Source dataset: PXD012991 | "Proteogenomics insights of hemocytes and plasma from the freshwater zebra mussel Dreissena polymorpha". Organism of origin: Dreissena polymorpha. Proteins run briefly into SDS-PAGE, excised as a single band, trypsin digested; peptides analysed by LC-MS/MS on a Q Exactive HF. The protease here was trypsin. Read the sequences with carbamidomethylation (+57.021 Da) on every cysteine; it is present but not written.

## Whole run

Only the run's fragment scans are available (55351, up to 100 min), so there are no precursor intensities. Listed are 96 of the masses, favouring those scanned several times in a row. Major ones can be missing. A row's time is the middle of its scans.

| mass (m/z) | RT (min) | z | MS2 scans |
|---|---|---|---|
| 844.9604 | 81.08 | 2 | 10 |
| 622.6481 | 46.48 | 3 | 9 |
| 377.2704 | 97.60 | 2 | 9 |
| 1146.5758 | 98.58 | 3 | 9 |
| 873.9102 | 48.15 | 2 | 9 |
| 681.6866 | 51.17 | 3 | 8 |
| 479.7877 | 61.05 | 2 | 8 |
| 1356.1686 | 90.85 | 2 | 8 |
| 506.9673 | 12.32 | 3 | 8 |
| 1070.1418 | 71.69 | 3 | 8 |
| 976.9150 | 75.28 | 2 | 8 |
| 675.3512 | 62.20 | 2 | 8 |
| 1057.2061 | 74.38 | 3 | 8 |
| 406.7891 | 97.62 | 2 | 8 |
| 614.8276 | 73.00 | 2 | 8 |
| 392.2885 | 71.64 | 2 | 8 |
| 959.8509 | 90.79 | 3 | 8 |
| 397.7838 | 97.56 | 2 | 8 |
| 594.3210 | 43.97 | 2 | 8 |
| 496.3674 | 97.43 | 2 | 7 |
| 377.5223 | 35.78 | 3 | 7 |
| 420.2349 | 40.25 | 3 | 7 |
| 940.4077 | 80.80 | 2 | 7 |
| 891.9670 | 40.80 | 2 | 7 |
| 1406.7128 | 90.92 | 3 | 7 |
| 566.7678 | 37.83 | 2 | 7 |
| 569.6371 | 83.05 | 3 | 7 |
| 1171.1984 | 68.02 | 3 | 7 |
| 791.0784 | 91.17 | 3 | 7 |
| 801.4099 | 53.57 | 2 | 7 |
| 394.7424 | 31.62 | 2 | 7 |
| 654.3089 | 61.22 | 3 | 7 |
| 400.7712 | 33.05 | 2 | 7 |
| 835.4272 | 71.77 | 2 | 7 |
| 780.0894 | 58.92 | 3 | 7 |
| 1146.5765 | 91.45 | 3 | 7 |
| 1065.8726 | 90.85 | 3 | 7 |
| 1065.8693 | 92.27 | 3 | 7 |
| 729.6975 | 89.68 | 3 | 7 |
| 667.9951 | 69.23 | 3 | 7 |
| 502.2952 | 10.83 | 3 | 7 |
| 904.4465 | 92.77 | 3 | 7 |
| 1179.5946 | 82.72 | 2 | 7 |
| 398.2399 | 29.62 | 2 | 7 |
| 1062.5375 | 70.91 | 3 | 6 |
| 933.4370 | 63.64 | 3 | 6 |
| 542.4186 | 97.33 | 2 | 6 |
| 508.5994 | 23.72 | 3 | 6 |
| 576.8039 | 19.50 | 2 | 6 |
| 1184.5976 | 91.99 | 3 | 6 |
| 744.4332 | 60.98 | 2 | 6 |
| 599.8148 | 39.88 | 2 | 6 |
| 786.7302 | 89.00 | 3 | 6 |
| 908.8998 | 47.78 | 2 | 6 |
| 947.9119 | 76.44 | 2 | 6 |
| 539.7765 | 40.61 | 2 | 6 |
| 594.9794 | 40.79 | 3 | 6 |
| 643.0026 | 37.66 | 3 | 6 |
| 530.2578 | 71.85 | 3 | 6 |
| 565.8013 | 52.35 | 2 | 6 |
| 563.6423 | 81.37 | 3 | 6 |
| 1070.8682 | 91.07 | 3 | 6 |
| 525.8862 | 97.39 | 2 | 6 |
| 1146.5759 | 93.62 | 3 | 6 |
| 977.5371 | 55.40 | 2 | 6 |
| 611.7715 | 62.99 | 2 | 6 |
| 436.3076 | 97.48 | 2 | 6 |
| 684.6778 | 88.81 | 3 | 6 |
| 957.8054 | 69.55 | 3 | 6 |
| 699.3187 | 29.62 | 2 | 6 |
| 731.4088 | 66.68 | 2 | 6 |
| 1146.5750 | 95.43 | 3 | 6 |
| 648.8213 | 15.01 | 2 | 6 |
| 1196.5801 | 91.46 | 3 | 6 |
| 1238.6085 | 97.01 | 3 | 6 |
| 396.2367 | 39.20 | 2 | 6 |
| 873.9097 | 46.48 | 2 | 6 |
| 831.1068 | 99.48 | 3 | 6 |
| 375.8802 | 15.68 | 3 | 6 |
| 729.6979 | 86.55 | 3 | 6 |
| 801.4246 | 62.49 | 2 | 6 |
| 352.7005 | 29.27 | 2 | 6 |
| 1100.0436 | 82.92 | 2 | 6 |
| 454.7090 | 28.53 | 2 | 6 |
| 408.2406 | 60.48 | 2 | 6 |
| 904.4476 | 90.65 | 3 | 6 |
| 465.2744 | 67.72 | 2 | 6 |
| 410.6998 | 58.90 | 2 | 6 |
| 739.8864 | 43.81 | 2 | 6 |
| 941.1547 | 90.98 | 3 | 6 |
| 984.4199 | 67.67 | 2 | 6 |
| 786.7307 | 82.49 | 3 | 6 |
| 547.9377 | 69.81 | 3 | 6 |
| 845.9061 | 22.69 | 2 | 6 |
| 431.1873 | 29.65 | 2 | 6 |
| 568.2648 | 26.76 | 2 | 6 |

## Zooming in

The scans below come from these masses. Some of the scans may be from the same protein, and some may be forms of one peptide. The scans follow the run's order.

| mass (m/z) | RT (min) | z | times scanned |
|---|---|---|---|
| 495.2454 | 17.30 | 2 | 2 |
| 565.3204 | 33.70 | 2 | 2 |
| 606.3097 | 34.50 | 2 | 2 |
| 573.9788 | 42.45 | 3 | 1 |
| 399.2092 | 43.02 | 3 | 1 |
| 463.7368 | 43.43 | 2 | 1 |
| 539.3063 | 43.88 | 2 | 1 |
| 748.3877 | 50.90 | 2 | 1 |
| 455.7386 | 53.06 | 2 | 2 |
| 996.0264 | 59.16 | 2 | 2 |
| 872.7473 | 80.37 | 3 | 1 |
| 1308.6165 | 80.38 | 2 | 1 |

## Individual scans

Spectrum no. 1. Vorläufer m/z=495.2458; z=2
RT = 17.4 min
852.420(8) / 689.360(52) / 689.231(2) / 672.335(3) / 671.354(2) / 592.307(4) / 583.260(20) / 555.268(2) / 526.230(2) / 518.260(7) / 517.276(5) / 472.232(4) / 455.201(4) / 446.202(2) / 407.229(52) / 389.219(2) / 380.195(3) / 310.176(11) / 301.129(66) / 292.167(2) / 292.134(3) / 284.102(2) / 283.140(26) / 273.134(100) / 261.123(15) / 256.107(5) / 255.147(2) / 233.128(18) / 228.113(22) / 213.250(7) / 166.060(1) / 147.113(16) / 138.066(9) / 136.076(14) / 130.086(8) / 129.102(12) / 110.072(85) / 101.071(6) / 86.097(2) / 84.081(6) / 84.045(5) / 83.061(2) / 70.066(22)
Assignments: 147.11 [y1], 310.18 [y2], 407.23 [y3], 592.31 [y5], 689.36 [y6], 852.42 [y7], 301.13 [b2], 455.20 [b4], 583.26 [b5], 292.13 [b5(2+)], 129.10 [y1-H2O], 130.09 [y1-NH3], 292.17 [y2-H2O], 389.22 [y3-H2O], 517.28 [y4-H2O], 518.26 [y4-NH3], 672.34 [y6-NH3], 273.13 [a2], 555.27 [a5], 233.13 [int YP-CO], 261.12 [int YP], 283.14 [int PGQ], 380.20 [int PGQP], 446.20 [int YPGQ], 70.07 [immonium P], 84.05 [immonium Q-NH3], 84.08 [immonium K-NH3], 101.07 [immonium Q], 110.07 [immonium H], 136.08 [immonium Y]
ID: HYPGQPYK
Estimated confidence: secure
Other contenders: nothing close

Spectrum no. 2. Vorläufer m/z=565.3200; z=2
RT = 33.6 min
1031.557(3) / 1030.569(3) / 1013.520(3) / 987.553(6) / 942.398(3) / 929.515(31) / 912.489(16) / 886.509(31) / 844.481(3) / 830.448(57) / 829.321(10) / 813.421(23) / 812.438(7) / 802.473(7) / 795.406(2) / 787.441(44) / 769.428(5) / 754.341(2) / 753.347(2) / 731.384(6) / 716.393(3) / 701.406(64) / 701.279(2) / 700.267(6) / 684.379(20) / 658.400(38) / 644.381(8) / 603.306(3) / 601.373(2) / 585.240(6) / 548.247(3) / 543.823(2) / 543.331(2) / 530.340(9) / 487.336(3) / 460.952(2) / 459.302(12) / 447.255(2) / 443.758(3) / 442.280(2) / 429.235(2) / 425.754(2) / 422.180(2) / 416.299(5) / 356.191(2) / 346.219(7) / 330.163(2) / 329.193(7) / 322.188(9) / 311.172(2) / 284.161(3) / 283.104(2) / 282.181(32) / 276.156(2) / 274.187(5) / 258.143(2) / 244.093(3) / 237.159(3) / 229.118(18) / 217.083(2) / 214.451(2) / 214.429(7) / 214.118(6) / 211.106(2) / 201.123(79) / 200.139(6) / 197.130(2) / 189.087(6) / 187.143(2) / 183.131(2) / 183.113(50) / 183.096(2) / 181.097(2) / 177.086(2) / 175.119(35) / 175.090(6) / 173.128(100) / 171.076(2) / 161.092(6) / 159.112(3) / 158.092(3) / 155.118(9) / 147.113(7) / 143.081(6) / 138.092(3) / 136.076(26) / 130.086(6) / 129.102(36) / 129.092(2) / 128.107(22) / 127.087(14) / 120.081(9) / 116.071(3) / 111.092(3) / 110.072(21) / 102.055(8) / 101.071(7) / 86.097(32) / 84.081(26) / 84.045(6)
Assignments: 175.12 [y1], 346.22 [y2], 459.30 [y3], 530.34 [y4], 644.38 [y5], 701.41 [y6], 830.45 [y7], 929.52 [y8], 1030.57 [y9], 201.12 [b2], 429.24 [b4], 158.09 [y1-NH3], 329.19 [y2-NH3], 442.28 [y3-NH3], 684.38 [y6-NH3], 812.44 [y7-H2O], 813.42 [y7-NH3], 912.49 [y8-NH3], 183.11 [b2-H2O], 282.18 [b3-H2O], 173.13 [a2], 211.11 [int VE-H2O], 229.12 [int VE], 330.16 [int TVE], 356.19 [int GNAL], 84.05 [immonium E-H2O], 86.10 [immonium L/I], 102.06 [immonium E]
ID: VTVEGNALK(+43.01)R
Estimated confidence: probable
Other contenders: nothing close

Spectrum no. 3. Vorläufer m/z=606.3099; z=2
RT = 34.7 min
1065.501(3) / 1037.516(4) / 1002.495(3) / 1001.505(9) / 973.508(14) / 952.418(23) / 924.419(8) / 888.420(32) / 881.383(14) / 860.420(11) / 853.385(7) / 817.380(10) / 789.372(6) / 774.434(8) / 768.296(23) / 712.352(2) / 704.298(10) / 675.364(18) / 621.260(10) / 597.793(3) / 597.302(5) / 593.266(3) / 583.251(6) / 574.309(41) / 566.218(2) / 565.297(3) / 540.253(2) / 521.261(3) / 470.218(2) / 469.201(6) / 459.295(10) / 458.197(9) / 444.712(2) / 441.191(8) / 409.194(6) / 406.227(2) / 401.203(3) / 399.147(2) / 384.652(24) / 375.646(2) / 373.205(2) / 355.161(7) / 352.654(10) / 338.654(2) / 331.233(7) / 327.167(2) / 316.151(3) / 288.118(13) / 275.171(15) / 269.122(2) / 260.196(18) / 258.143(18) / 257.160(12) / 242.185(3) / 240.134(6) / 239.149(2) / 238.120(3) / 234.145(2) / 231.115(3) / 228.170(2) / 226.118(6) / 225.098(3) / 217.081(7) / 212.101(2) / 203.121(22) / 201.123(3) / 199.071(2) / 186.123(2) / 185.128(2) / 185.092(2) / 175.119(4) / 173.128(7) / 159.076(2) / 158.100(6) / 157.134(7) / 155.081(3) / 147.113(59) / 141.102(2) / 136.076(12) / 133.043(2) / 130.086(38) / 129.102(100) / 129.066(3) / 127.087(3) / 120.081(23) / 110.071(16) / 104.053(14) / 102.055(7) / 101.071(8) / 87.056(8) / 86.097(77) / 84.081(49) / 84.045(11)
Assignments: 147.11 [y1], 260.20 [y2], 331.23 [y3], 458.20 [b4], 621.26 [b5], 768.30 [b6], 384.65 [b6(2+)], 881.38 [b7], 441.19 [b7(2+)], 952.42 [b8], 1065.50 [b9], 129.10 [y1-H2O], 130.09 [y1-NH3], 242.19 [y2-H2O], 269.12 [b2-NH3], 704.30 [b6-CH4SO], 375.65 [b6-H2O(2+)], 817.38 [b7-CH4SO], 888.42 [b8-CH4SO], 1001.51 [b9-CH4SO], 102.06 [a1], 593.27 [a5], 853.39 [a7], 924.42 [a8], 574.31 [parent-CH4SO(2+)], 597.30 [parent-H2O(2+)], 597.79 [parent-NH3(2+)], 84.05 [immonium E-H2O], 84.08 [immonium K-NH3], 86.10 [immonium L/I], 104.05 [immonium M], 136.08 [immonium Y]
ID: ERGDYM(+15.99)LAIK
Estimated confidence: probable
Other contenders: nothing close

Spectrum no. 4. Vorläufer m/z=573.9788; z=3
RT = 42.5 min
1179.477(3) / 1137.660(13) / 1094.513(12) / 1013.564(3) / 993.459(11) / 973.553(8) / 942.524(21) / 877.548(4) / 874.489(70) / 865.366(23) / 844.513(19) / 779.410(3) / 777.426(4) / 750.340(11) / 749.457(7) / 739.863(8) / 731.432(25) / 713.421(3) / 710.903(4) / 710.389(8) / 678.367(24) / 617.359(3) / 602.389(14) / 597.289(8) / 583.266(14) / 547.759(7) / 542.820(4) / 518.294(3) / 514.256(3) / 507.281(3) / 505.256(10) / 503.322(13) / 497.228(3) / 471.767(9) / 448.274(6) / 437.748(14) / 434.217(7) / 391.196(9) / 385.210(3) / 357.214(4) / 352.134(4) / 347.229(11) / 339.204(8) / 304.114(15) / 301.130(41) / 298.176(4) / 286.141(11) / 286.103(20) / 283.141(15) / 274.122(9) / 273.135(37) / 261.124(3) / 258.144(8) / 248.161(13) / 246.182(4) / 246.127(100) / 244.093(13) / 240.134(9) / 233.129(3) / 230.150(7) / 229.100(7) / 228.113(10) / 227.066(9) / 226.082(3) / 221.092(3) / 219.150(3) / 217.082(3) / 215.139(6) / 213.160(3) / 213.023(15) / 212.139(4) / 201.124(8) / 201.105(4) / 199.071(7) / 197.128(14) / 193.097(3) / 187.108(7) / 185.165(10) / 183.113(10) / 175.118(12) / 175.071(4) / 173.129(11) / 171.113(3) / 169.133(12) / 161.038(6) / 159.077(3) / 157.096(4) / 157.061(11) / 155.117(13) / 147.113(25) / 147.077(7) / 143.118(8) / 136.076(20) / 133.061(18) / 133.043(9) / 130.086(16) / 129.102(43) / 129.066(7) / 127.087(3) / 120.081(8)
Relative to scan 1, the neutral mass is about 730.44 Da heavier. The peaks in common include that scan's b2, b5 and y1. Moved by the same mass: scan 1's y3 to 1137.66 (y9 here).
Assignments: 147.11 [y1], 246.18 [y2], 749.46 [y6], 877.55 [y7], 1137.66 [y9], 301.13 [b2], 583.27 [b5], 129.10 [y1-H2O], 130.09 [y1-NH3], 273.14 [a2], 136.08 [immonium Y]
ID: HYPGQPYKINYLVK
Estimated confidence: probable
Other contenders: nothing close

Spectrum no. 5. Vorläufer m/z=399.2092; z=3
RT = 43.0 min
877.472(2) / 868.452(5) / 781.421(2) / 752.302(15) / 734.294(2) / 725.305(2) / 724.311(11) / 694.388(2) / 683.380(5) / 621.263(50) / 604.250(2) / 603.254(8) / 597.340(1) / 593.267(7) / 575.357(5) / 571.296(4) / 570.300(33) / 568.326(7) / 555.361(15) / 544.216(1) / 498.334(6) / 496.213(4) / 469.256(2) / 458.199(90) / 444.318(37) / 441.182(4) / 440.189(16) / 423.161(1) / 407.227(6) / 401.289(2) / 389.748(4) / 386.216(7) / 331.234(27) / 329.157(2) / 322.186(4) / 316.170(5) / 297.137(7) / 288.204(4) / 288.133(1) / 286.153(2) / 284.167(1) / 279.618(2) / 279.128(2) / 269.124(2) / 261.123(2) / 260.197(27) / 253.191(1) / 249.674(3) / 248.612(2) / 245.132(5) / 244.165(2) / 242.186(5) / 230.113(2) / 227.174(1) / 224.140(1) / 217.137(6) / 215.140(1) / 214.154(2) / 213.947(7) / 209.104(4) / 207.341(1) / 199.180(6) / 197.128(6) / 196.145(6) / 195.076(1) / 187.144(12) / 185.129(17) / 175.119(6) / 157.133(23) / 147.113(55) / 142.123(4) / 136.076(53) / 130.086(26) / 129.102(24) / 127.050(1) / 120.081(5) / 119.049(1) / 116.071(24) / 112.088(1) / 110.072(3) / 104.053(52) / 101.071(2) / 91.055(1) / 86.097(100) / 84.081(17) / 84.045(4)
Relative to scan 3, the neutral mass is about 16.00 Da lighter. Shared peaks include scan 3's b4, b5, y1, y2 and y3. Moved by the same mass: that scan's b6 to 752.30.
Assignments: 147.11 [y1], 260.20 [y2], 331.23 [y3], 444.32 [y4], 575.36 [y5], 286.15 [b2], 458.20 [b4], 621.26 [b5], 752.30 [b6], 129.10 [y1-H2O], 130.09 [y1-NH3], 242.19 [y2-H2O], 269.12 [b2-NH3], 440.19 [b4-H2O], 603.25 [b5-H2O], 734.29 [b6-H2O], 593.27 [a5], 724.31 [a6], 157.13 [int LA-CO], 185.13 [int LA], 217.14 [int ML-CO], 245.13 [int ML], 316.17 [int MLA], 329.16 [int RGD], 84.05 [immonium E-H2O], 84.08 [immonium K-NH3], 86.10 [immonium L/I], 104.05 [immonium M], 112.09 [immonium R-NH3], 136.08 [immonium Y]
ID: ERGDYMLAIK
Estimated confidence: secure
Other contenders: nothing close

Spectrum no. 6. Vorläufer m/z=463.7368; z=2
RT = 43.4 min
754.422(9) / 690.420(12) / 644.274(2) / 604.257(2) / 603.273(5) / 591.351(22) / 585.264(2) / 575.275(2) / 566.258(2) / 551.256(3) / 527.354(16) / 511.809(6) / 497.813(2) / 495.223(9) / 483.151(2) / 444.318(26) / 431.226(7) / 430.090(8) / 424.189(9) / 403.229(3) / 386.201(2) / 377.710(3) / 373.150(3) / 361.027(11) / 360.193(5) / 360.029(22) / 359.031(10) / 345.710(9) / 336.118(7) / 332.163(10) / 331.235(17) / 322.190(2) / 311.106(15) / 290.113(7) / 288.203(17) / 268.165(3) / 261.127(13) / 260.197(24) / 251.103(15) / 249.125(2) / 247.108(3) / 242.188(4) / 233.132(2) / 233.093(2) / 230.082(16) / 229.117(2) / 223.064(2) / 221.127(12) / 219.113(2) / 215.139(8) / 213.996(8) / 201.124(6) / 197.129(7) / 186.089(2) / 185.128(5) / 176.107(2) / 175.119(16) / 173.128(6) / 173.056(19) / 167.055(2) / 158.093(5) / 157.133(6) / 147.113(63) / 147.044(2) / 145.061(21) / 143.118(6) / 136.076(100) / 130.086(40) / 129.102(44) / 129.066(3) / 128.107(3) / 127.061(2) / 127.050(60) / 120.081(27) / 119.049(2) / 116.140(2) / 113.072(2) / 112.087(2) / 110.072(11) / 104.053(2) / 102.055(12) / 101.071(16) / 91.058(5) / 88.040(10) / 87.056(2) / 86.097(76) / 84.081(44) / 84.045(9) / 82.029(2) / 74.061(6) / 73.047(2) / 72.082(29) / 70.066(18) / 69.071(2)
Against scan 3, the neutral mass is about 285.15 Da lighter. The peaks in common include that scan's y1, y2 and y3. Shifted by that mass: scan 3's b4 to 173.06 (b2 here), b5 to 336.12 (b3 here), b6 to 483.15 (b4 here).
Assignments: 147.11 [y1], 260.20 [y2], 331.24 [y3], 444.32 [y4], 591.35 [y5], 754.42 [y6], 377.71 [y6(2+)], 173.06 [b2], 336.12 [b3], 483.15 [b4], 129.10 [y1-H2O], 130.09 [y1-NH3], 242.19 [y2-H2O], 527.35 [y5-CH4SO], 690.42 [y6-CH4SO], 345.71 [y6-CH4SO(2+)], 145.06 [a2], 332.16 [int M(+15.99)LA], 424.19 [int YM(+15.99)L], 84.08 [immonium K-NH3], 86.10 [immonium L/I], 88.04 [immonium D], 104.05 [immonium M], 136.08 [immonium Y]
ID: GDYM(+15.99)LAIK
Estimated confidence: secure
Other contenders: nothing close

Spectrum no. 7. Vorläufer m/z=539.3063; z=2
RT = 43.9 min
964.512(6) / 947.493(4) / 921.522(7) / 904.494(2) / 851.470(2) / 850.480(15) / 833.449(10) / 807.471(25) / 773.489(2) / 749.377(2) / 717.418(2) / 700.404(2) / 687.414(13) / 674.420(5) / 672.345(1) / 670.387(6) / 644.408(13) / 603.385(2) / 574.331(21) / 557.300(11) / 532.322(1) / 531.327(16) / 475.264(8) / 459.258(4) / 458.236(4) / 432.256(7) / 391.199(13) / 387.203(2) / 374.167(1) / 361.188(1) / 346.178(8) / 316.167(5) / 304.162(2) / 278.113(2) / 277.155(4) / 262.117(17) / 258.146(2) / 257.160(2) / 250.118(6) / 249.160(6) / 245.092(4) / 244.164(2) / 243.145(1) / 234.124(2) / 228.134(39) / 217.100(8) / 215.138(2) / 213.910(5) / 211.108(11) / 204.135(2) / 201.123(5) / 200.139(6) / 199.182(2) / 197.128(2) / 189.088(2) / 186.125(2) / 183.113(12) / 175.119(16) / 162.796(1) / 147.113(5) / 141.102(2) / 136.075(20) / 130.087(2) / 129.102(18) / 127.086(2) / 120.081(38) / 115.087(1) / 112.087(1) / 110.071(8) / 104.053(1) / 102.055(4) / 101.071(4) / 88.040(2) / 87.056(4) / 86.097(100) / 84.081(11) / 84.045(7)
Assignments: 175.12 [y1], 304.16 [y2], 475.26 [y3], 574.33 [y4], 687.41 [y5], 850.48 [y6], 228.13 [b2], 391.20 [b3], 458.24 [y3-NH3], 557.30 [y4-NH3], 670.39 [y5-NH3], 833.45 [y6-NH3], 947.49 [y7-NH3], 211.11 [b2-NH3], 374.17 [b3-NH3], 200.14 [a2], 249.16 [int YL-CO], 250.12 [int NY-CO], 277.16 [int YL], 278.11 [int NY], 84.05 [immonium E-H2O], 86.10 [immonium L/I], 87.06 [immonium N], 102.06 [immonium E], 112.09 [immonium R-NH3], 136.08 [immonium Y]
ID: INYLVK(+43.01)ER
Estimated confidence: probable
Other contenders: nothing close

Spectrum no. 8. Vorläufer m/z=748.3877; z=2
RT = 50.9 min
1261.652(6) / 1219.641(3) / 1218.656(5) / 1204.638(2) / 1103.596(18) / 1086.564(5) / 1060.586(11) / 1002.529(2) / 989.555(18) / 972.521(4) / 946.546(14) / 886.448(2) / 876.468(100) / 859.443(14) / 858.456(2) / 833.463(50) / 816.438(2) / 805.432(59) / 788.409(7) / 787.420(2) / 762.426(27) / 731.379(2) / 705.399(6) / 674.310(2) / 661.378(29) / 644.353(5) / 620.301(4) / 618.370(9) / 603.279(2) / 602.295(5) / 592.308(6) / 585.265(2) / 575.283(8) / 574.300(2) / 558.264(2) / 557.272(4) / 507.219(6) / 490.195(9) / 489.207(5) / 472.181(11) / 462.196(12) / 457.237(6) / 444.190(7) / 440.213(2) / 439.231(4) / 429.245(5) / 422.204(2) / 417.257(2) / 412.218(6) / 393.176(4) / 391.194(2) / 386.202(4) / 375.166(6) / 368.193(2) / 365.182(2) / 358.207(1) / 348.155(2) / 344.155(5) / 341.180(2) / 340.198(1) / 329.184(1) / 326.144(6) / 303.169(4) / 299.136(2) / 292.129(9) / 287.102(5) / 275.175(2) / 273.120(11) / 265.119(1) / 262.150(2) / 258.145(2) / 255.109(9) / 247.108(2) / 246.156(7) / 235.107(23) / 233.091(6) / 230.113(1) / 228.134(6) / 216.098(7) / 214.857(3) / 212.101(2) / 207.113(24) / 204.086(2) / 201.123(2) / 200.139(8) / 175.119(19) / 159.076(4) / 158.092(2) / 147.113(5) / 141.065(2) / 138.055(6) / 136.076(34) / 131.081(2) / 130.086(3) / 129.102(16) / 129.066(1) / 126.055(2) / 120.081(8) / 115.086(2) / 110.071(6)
Assignments: 175.12 [y1], 246.16 [y2], 417.26 [y3], 661.38 [y5], 805.43 [y7], 876.47 [y8], 989.56 [y9], 1103.60 [y10], 1204.64 [y11], 235.11 [b2], 292.13 [b3], 393.18 [b4], 507.22 [b5], 620.30 [b6], 158.09 [y1-NH3], 644.35 [y5-NH3], 731.38 [y6-NH3], 787.42 [y7-H2O], 788.41 [y7-NH3], 858.46 [y8-H2O], 859.44 [y8-NH3], 972.52 [y9-NH3], 1086.56 [y10-NH3], 375.17 [b4-H2O], 489.21 [b5-H2O], 490.20 [b5-NH3], 602.30 [b6-H2O], 603.28 [b6-NH3], 674.31 [b7-NH3], 207.11 [a2], 365.18 [a4], 592.31 [a6], 129.07 [int AG], 131.08 [int GT-CO], 141.07 [int GT-H2O], 159.08 [int GT], 200.14 [int NI-CO], 212.10 [int AGT-H2O], 216.10 [int TN], 228.13 [int NI], 230.11 [int AGT], 255.11 [int GTN-H2O], 273.12 [int GTN], 329.18 [int TNI], 344.16 [int AGTN], 386.20 [int GTNI], 120.08 [immonium F], 136.08 [immonium Y]
ID: YAGTNIAGSPFK(+43.01)AR
Estimated confidence: probable
Other contenders: nothing close

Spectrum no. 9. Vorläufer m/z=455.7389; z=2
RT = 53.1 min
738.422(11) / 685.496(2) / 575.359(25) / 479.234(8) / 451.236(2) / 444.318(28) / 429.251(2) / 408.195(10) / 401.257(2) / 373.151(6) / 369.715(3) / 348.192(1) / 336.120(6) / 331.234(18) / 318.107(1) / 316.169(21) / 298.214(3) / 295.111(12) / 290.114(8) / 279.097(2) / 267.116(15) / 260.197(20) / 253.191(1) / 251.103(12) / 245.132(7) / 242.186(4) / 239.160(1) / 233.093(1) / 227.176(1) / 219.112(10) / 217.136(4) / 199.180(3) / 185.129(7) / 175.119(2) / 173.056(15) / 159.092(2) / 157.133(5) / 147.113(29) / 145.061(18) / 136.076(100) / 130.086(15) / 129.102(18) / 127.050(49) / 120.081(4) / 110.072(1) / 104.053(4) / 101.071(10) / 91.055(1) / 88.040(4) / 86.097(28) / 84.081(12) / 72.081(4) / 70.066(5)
Compared with scan 6, this peptide measures about 16.00 Da lighter. Recurring here: scan 6's b2, b3, y1, y2, y3 and y4. Moved by the same mass, divided by the ion's charge: that scan's y5 to 575.36, y6 to 738.42, y6(2+) to 369.72.
Assignments: 147.11 [y1], 260.20 [y2], 331.23 [y3], 444.32 [y4], 575.36 [y5], 738.42 [y6], 369.72 [y6(2+)], 173.06 [b2], 336.12 [b3], 129.10 [y1-H2O], 130.09 [y1-NH3], 242.19 [y2-H2O], 318.11 [b3-H2O], 145.06 [a2], 157.13 [int LA-CO], 185.13 [int LA], 217.14 [int ML-CO], 245.13 [int ML], 251.10 [int DY-CO], 267.12 [int YM-CO], 279.10 [int DY], 295.11 [int YM], 298.21 [int LAI], 316.17 [int MLA], 408.20 [int YML], 429.25 [int MLAI], 479.23 [int YMLA], 84.08 [immonium K-NH3], 86.10 [immonium L/I], 88.04 [immonium D], 104.05 [immonium M], 136.08 [immonium Y]
ID: GDYMLAIK
Estimated confidence: secure
Other contenders: nothing close

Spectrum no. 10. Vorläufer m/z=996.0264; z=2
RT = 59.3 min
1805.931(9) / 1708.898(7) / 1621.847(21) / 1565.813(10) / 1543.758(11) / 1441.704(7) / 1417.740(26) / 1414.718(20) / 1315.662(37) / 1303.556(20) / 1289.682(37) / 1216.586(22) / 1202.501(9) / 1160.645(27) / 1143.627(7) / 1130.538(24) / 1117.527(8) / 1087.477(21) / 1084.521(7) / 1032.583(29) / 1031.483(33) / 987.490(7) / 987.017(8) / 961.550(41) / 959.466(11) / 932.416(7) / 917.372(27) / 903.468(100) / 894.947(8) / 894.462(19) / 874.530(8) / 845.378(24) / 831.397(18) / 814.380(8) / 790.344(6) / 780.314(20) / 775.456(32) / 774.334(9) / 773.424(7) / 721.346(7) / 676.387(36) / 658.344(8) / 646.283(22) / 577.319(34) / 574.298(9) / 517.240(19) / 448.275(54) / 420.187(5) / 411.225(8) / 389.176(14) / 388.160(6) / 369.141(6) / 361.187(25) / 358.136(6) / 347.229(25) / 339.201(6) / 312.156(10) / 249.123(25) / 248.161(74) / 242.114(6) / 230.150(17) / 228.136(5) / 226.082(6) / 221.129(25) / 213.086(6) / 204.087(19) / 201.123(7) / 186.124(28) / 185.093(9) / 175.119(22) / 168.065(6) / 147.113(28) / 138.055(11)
Assignments: 147.11 [y1], 248.16 [y2], 347.23 [y3], 448.28 [y4], 577.32 [y5], 676.39 [y6], 775.46 [y7], 874.53 [y8], 961.55 [y9], 1032.58 [y10], 1160.65 [y11], 1289.68 [y12], 1417.74 [y13], 1621.85 [y15], 1708.90 [y16], 1805.93 [y17], 903.47 [y17(2+)], 186.12 [b2], 574.30 [b6], 831.40 [b8], 959.47 [b9], 1117.53 [b11], 1216.59 [b12], 1315.66 [b13], 658.34 [b13(2+)], 1414.72 [b14], 1543.76 [b15], 230.15 [y2-H2O], 1143.63 [y11-NH3], 894.46 [y17-H2O(2+)], 894.95 [y17-NH3(2+)], 814.38 [b8-NH3], 987.02 [parent-H2O(2+)], 185.09 [int PS], 201.12 [int TV], 242.11 [int PSG], 420.19 [int SGFQ], 517.24 [int PSGFQ], 646.28 [int PSGFQE]
ID: GKPSGFQEQASVVVETVTK
Estimated confidence: secure
Other contenders: nothing close

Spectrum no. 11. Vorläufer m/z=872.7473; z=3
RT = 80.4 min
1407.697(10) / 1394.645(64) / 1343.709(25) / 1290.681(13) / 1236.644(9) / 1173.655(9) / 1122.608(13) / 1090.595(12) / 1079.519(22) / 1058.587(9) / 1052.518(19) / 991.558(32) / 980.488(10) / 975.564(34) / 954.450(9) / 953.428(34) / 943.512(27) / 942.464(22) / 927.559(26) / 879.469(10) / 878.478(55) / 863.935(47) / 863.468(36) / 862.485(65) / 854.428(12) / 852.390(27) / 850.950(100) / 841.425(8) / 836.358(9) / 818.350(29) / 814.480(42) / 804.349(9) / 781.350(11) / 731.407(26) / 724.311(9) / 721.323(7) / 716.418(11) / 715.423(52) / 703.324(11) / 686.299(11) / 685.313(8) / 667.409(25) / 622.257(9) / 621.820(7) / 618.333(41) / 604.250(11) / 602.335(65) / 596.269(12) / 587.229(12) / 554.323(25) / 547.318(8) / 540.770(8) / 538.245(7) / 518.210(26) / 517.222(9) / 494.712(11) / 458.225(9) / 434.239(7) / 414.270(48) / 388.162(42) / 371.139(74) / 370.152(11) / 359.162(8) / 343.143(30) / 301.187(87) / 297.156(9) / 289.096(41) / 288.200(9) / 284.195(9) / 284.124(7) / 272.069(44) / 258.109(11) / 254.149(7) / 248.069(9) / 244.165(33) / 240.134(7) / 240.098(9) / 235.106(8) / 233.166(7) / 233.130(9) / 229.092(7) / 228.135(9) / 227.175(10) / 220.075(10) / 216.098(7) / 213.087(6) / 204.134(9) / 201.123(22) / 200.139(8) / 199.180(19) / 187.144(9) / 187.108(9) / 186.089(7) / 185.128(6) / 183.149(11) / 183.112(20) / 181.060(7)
Assignments: 244.17 [y2], 301.19 [y3], 414.27 [y4], 602.34 [y6], 715.42 [y7], 862.49 [y8], 975.56 [y9], 1122.61 [y10], 1236.64 [y11], 1407.70 [y13], 289.10 [b2], 388.16 [b3], 622.26 [b5], 721.32 [b6], 836.36 [b7], 1343.71 [y13-CH4SO], 272.07 [b2-NH3], 370.15 [b3-H2O], 371.14 [b3-NH3], 517.22 [b4-H2O], 518.21 [b4-NH3], 604.25 [b5-H2O], 703.32 [b6-H2O], 818.35 [b7-H2O]
ID: QCVFSVDTSNAGNNM(+15.99)LFIGMIGPK
Estimated confidence: uncertain
Other contenders: QCVFSVDTSNAGNNMLFIGM(+15.99)IGPK - uncertain

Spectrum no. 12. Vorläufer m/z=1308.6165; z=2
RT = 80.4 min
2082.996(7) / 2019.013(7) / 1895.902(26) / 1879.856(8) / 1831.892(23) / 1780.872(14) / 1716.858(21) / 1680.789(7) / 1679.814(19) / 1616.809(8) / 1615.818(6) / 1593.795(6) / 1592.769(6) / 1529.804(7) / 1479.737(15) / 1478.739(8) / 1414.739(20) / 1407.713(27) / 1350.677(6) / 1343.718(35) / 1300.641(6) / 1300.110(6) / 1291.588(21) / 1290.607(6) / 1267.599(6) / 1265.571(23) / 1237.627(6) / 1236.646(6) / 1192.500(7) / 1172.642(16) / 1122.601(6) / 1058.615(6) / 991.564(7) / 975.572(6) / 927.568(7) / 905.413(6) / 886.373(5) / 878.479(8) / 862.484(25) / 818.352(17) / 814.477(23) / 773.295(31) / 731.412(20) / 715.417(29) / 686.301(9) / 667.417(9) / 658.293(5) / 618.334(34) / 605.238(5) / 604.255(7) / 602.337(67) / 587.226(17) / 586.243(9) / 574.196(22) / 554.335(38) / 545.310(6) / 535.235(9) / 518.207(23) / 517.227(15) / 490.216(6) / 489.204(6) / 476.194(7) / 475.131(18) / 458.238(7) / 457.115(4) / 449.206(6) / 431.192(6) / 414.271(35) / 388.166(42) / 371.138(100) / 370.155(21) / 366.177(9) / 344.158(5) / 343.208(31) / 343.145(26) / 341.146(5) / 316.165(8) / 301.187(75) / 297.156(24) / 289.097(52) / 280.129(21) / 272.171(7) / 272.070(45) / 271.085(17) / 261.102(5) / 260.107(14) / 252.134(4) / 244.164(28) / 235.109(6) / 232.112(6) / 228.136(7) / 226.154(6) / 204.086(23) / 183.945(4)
Assignments: 244.16 [y2], 301.19 [y3], 414.27 [y4], 545.31 [y5], 602.34 [y6], 715.42 [y7], 862.48 [y8], 975.57 [y9], 1122.60 [y10], 1236.65 [y11], 1350.68 [y12], 1407.71 [y13], 1478.74 [y14], 1592.77 [y15], 1679.81 [y16], 1780.87 [y17], 1895.90 [y18], 289.10 [b2], 388.17 [b3], 535.24 [b4], 226.15 [y2-H2O], 1172.64 [y11-CH4SO], 1343.72 [y13-CH4SO], 1615.82 [y16-CH4SO], 1831.89 [y18-CH4SO], 271.09 [b2-H2O], 272.07 [b2-NH3], 370.16 [b3-H2O], 371.14 [b3-NH3], 517.23 [b4-H2O], 518.21 [b4-NH3], 604.26 [b5-H2O], 605.24 [b5-NH3], 818.35 [b7-H2O], 1192.50 [b11-NH3], 261.10 [a2], 1300.11 [parent-NH3(2+)], 232.11 [int CV-CO], 235.11 [int FS], 260.11 [int CV], 449.21 [int FSVD], 1616.81 [y16-CH4SO+i]
ID: QCVFSVDTSNAGNNM(+15.99)LFIGMIGPK
Estimated confidence: secure
Other contenders: nothing close

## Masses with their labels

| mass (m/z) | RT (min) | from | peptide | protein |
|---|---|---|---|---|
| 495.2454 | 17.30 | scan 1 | HYPGQPYK | Uncharacterized protein (A0A9D4JN80) |
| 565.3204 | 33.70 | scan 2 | VTVEGNALK(+43.01)R | Uncharacterized protein (A0A9D4JN80) |
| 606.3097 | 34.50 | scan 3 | ERGDYM(+15.99)LAIK | Uncharacterized protein (A0A9D4JN80) |
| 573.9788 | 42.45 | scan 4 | HYPGQPYKINYLVK | Uncharacterized protein (A0A9D4JN80) |
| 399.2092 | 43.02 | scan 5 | ERGDYMLAIK | Uncharacterized protein (A0A9D4JN80) |
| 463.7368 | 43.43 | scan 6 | GDYM(+15.99)LAIK | Uncharacterized protein (A0A9D4JN80) |
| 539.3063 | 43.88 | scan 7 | INYLVK(+43.01)ER | Uncharacterized protein (A0A9D4JN80) |
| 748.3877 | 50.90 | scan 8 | YAGTNIAGSPFK(+43.01)AR | Uncharacterized protein (A0A9D4JN80) |
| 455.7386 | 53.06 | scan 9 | GDYMLAIK | Uncharacterized protein (A0A9D4JN80) |
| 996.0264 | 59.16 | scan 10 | GKPSGFQEQASVVVETVTK | Uncharacterized protein (A0A9D4JN80) |
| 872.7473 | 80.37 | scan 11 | QCVFSVDTSNAGNNM(+15.99)LFIGMIGPK (site uncertain) | Uncharacterized protein (A0A9D4JN80) |
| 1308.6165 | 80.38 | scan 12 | QCVFSVDTSNAGNNM(+15.99)LFIGMIGPK | Uncharacterized protein (A0A9D4JN80) |

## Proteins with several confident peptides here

- Scans 1, 2, 3, 4, 5, 6, 7, 8, 9, 10, 11 and 12: 9 peptides of Uncharacterized protein (DPMN_118122, A0A9D4JN80). These scans cover residues 3695-3708, 3713-3731, 3751-3760, 3766-3789 and 3799-3822 of its 3838 residues.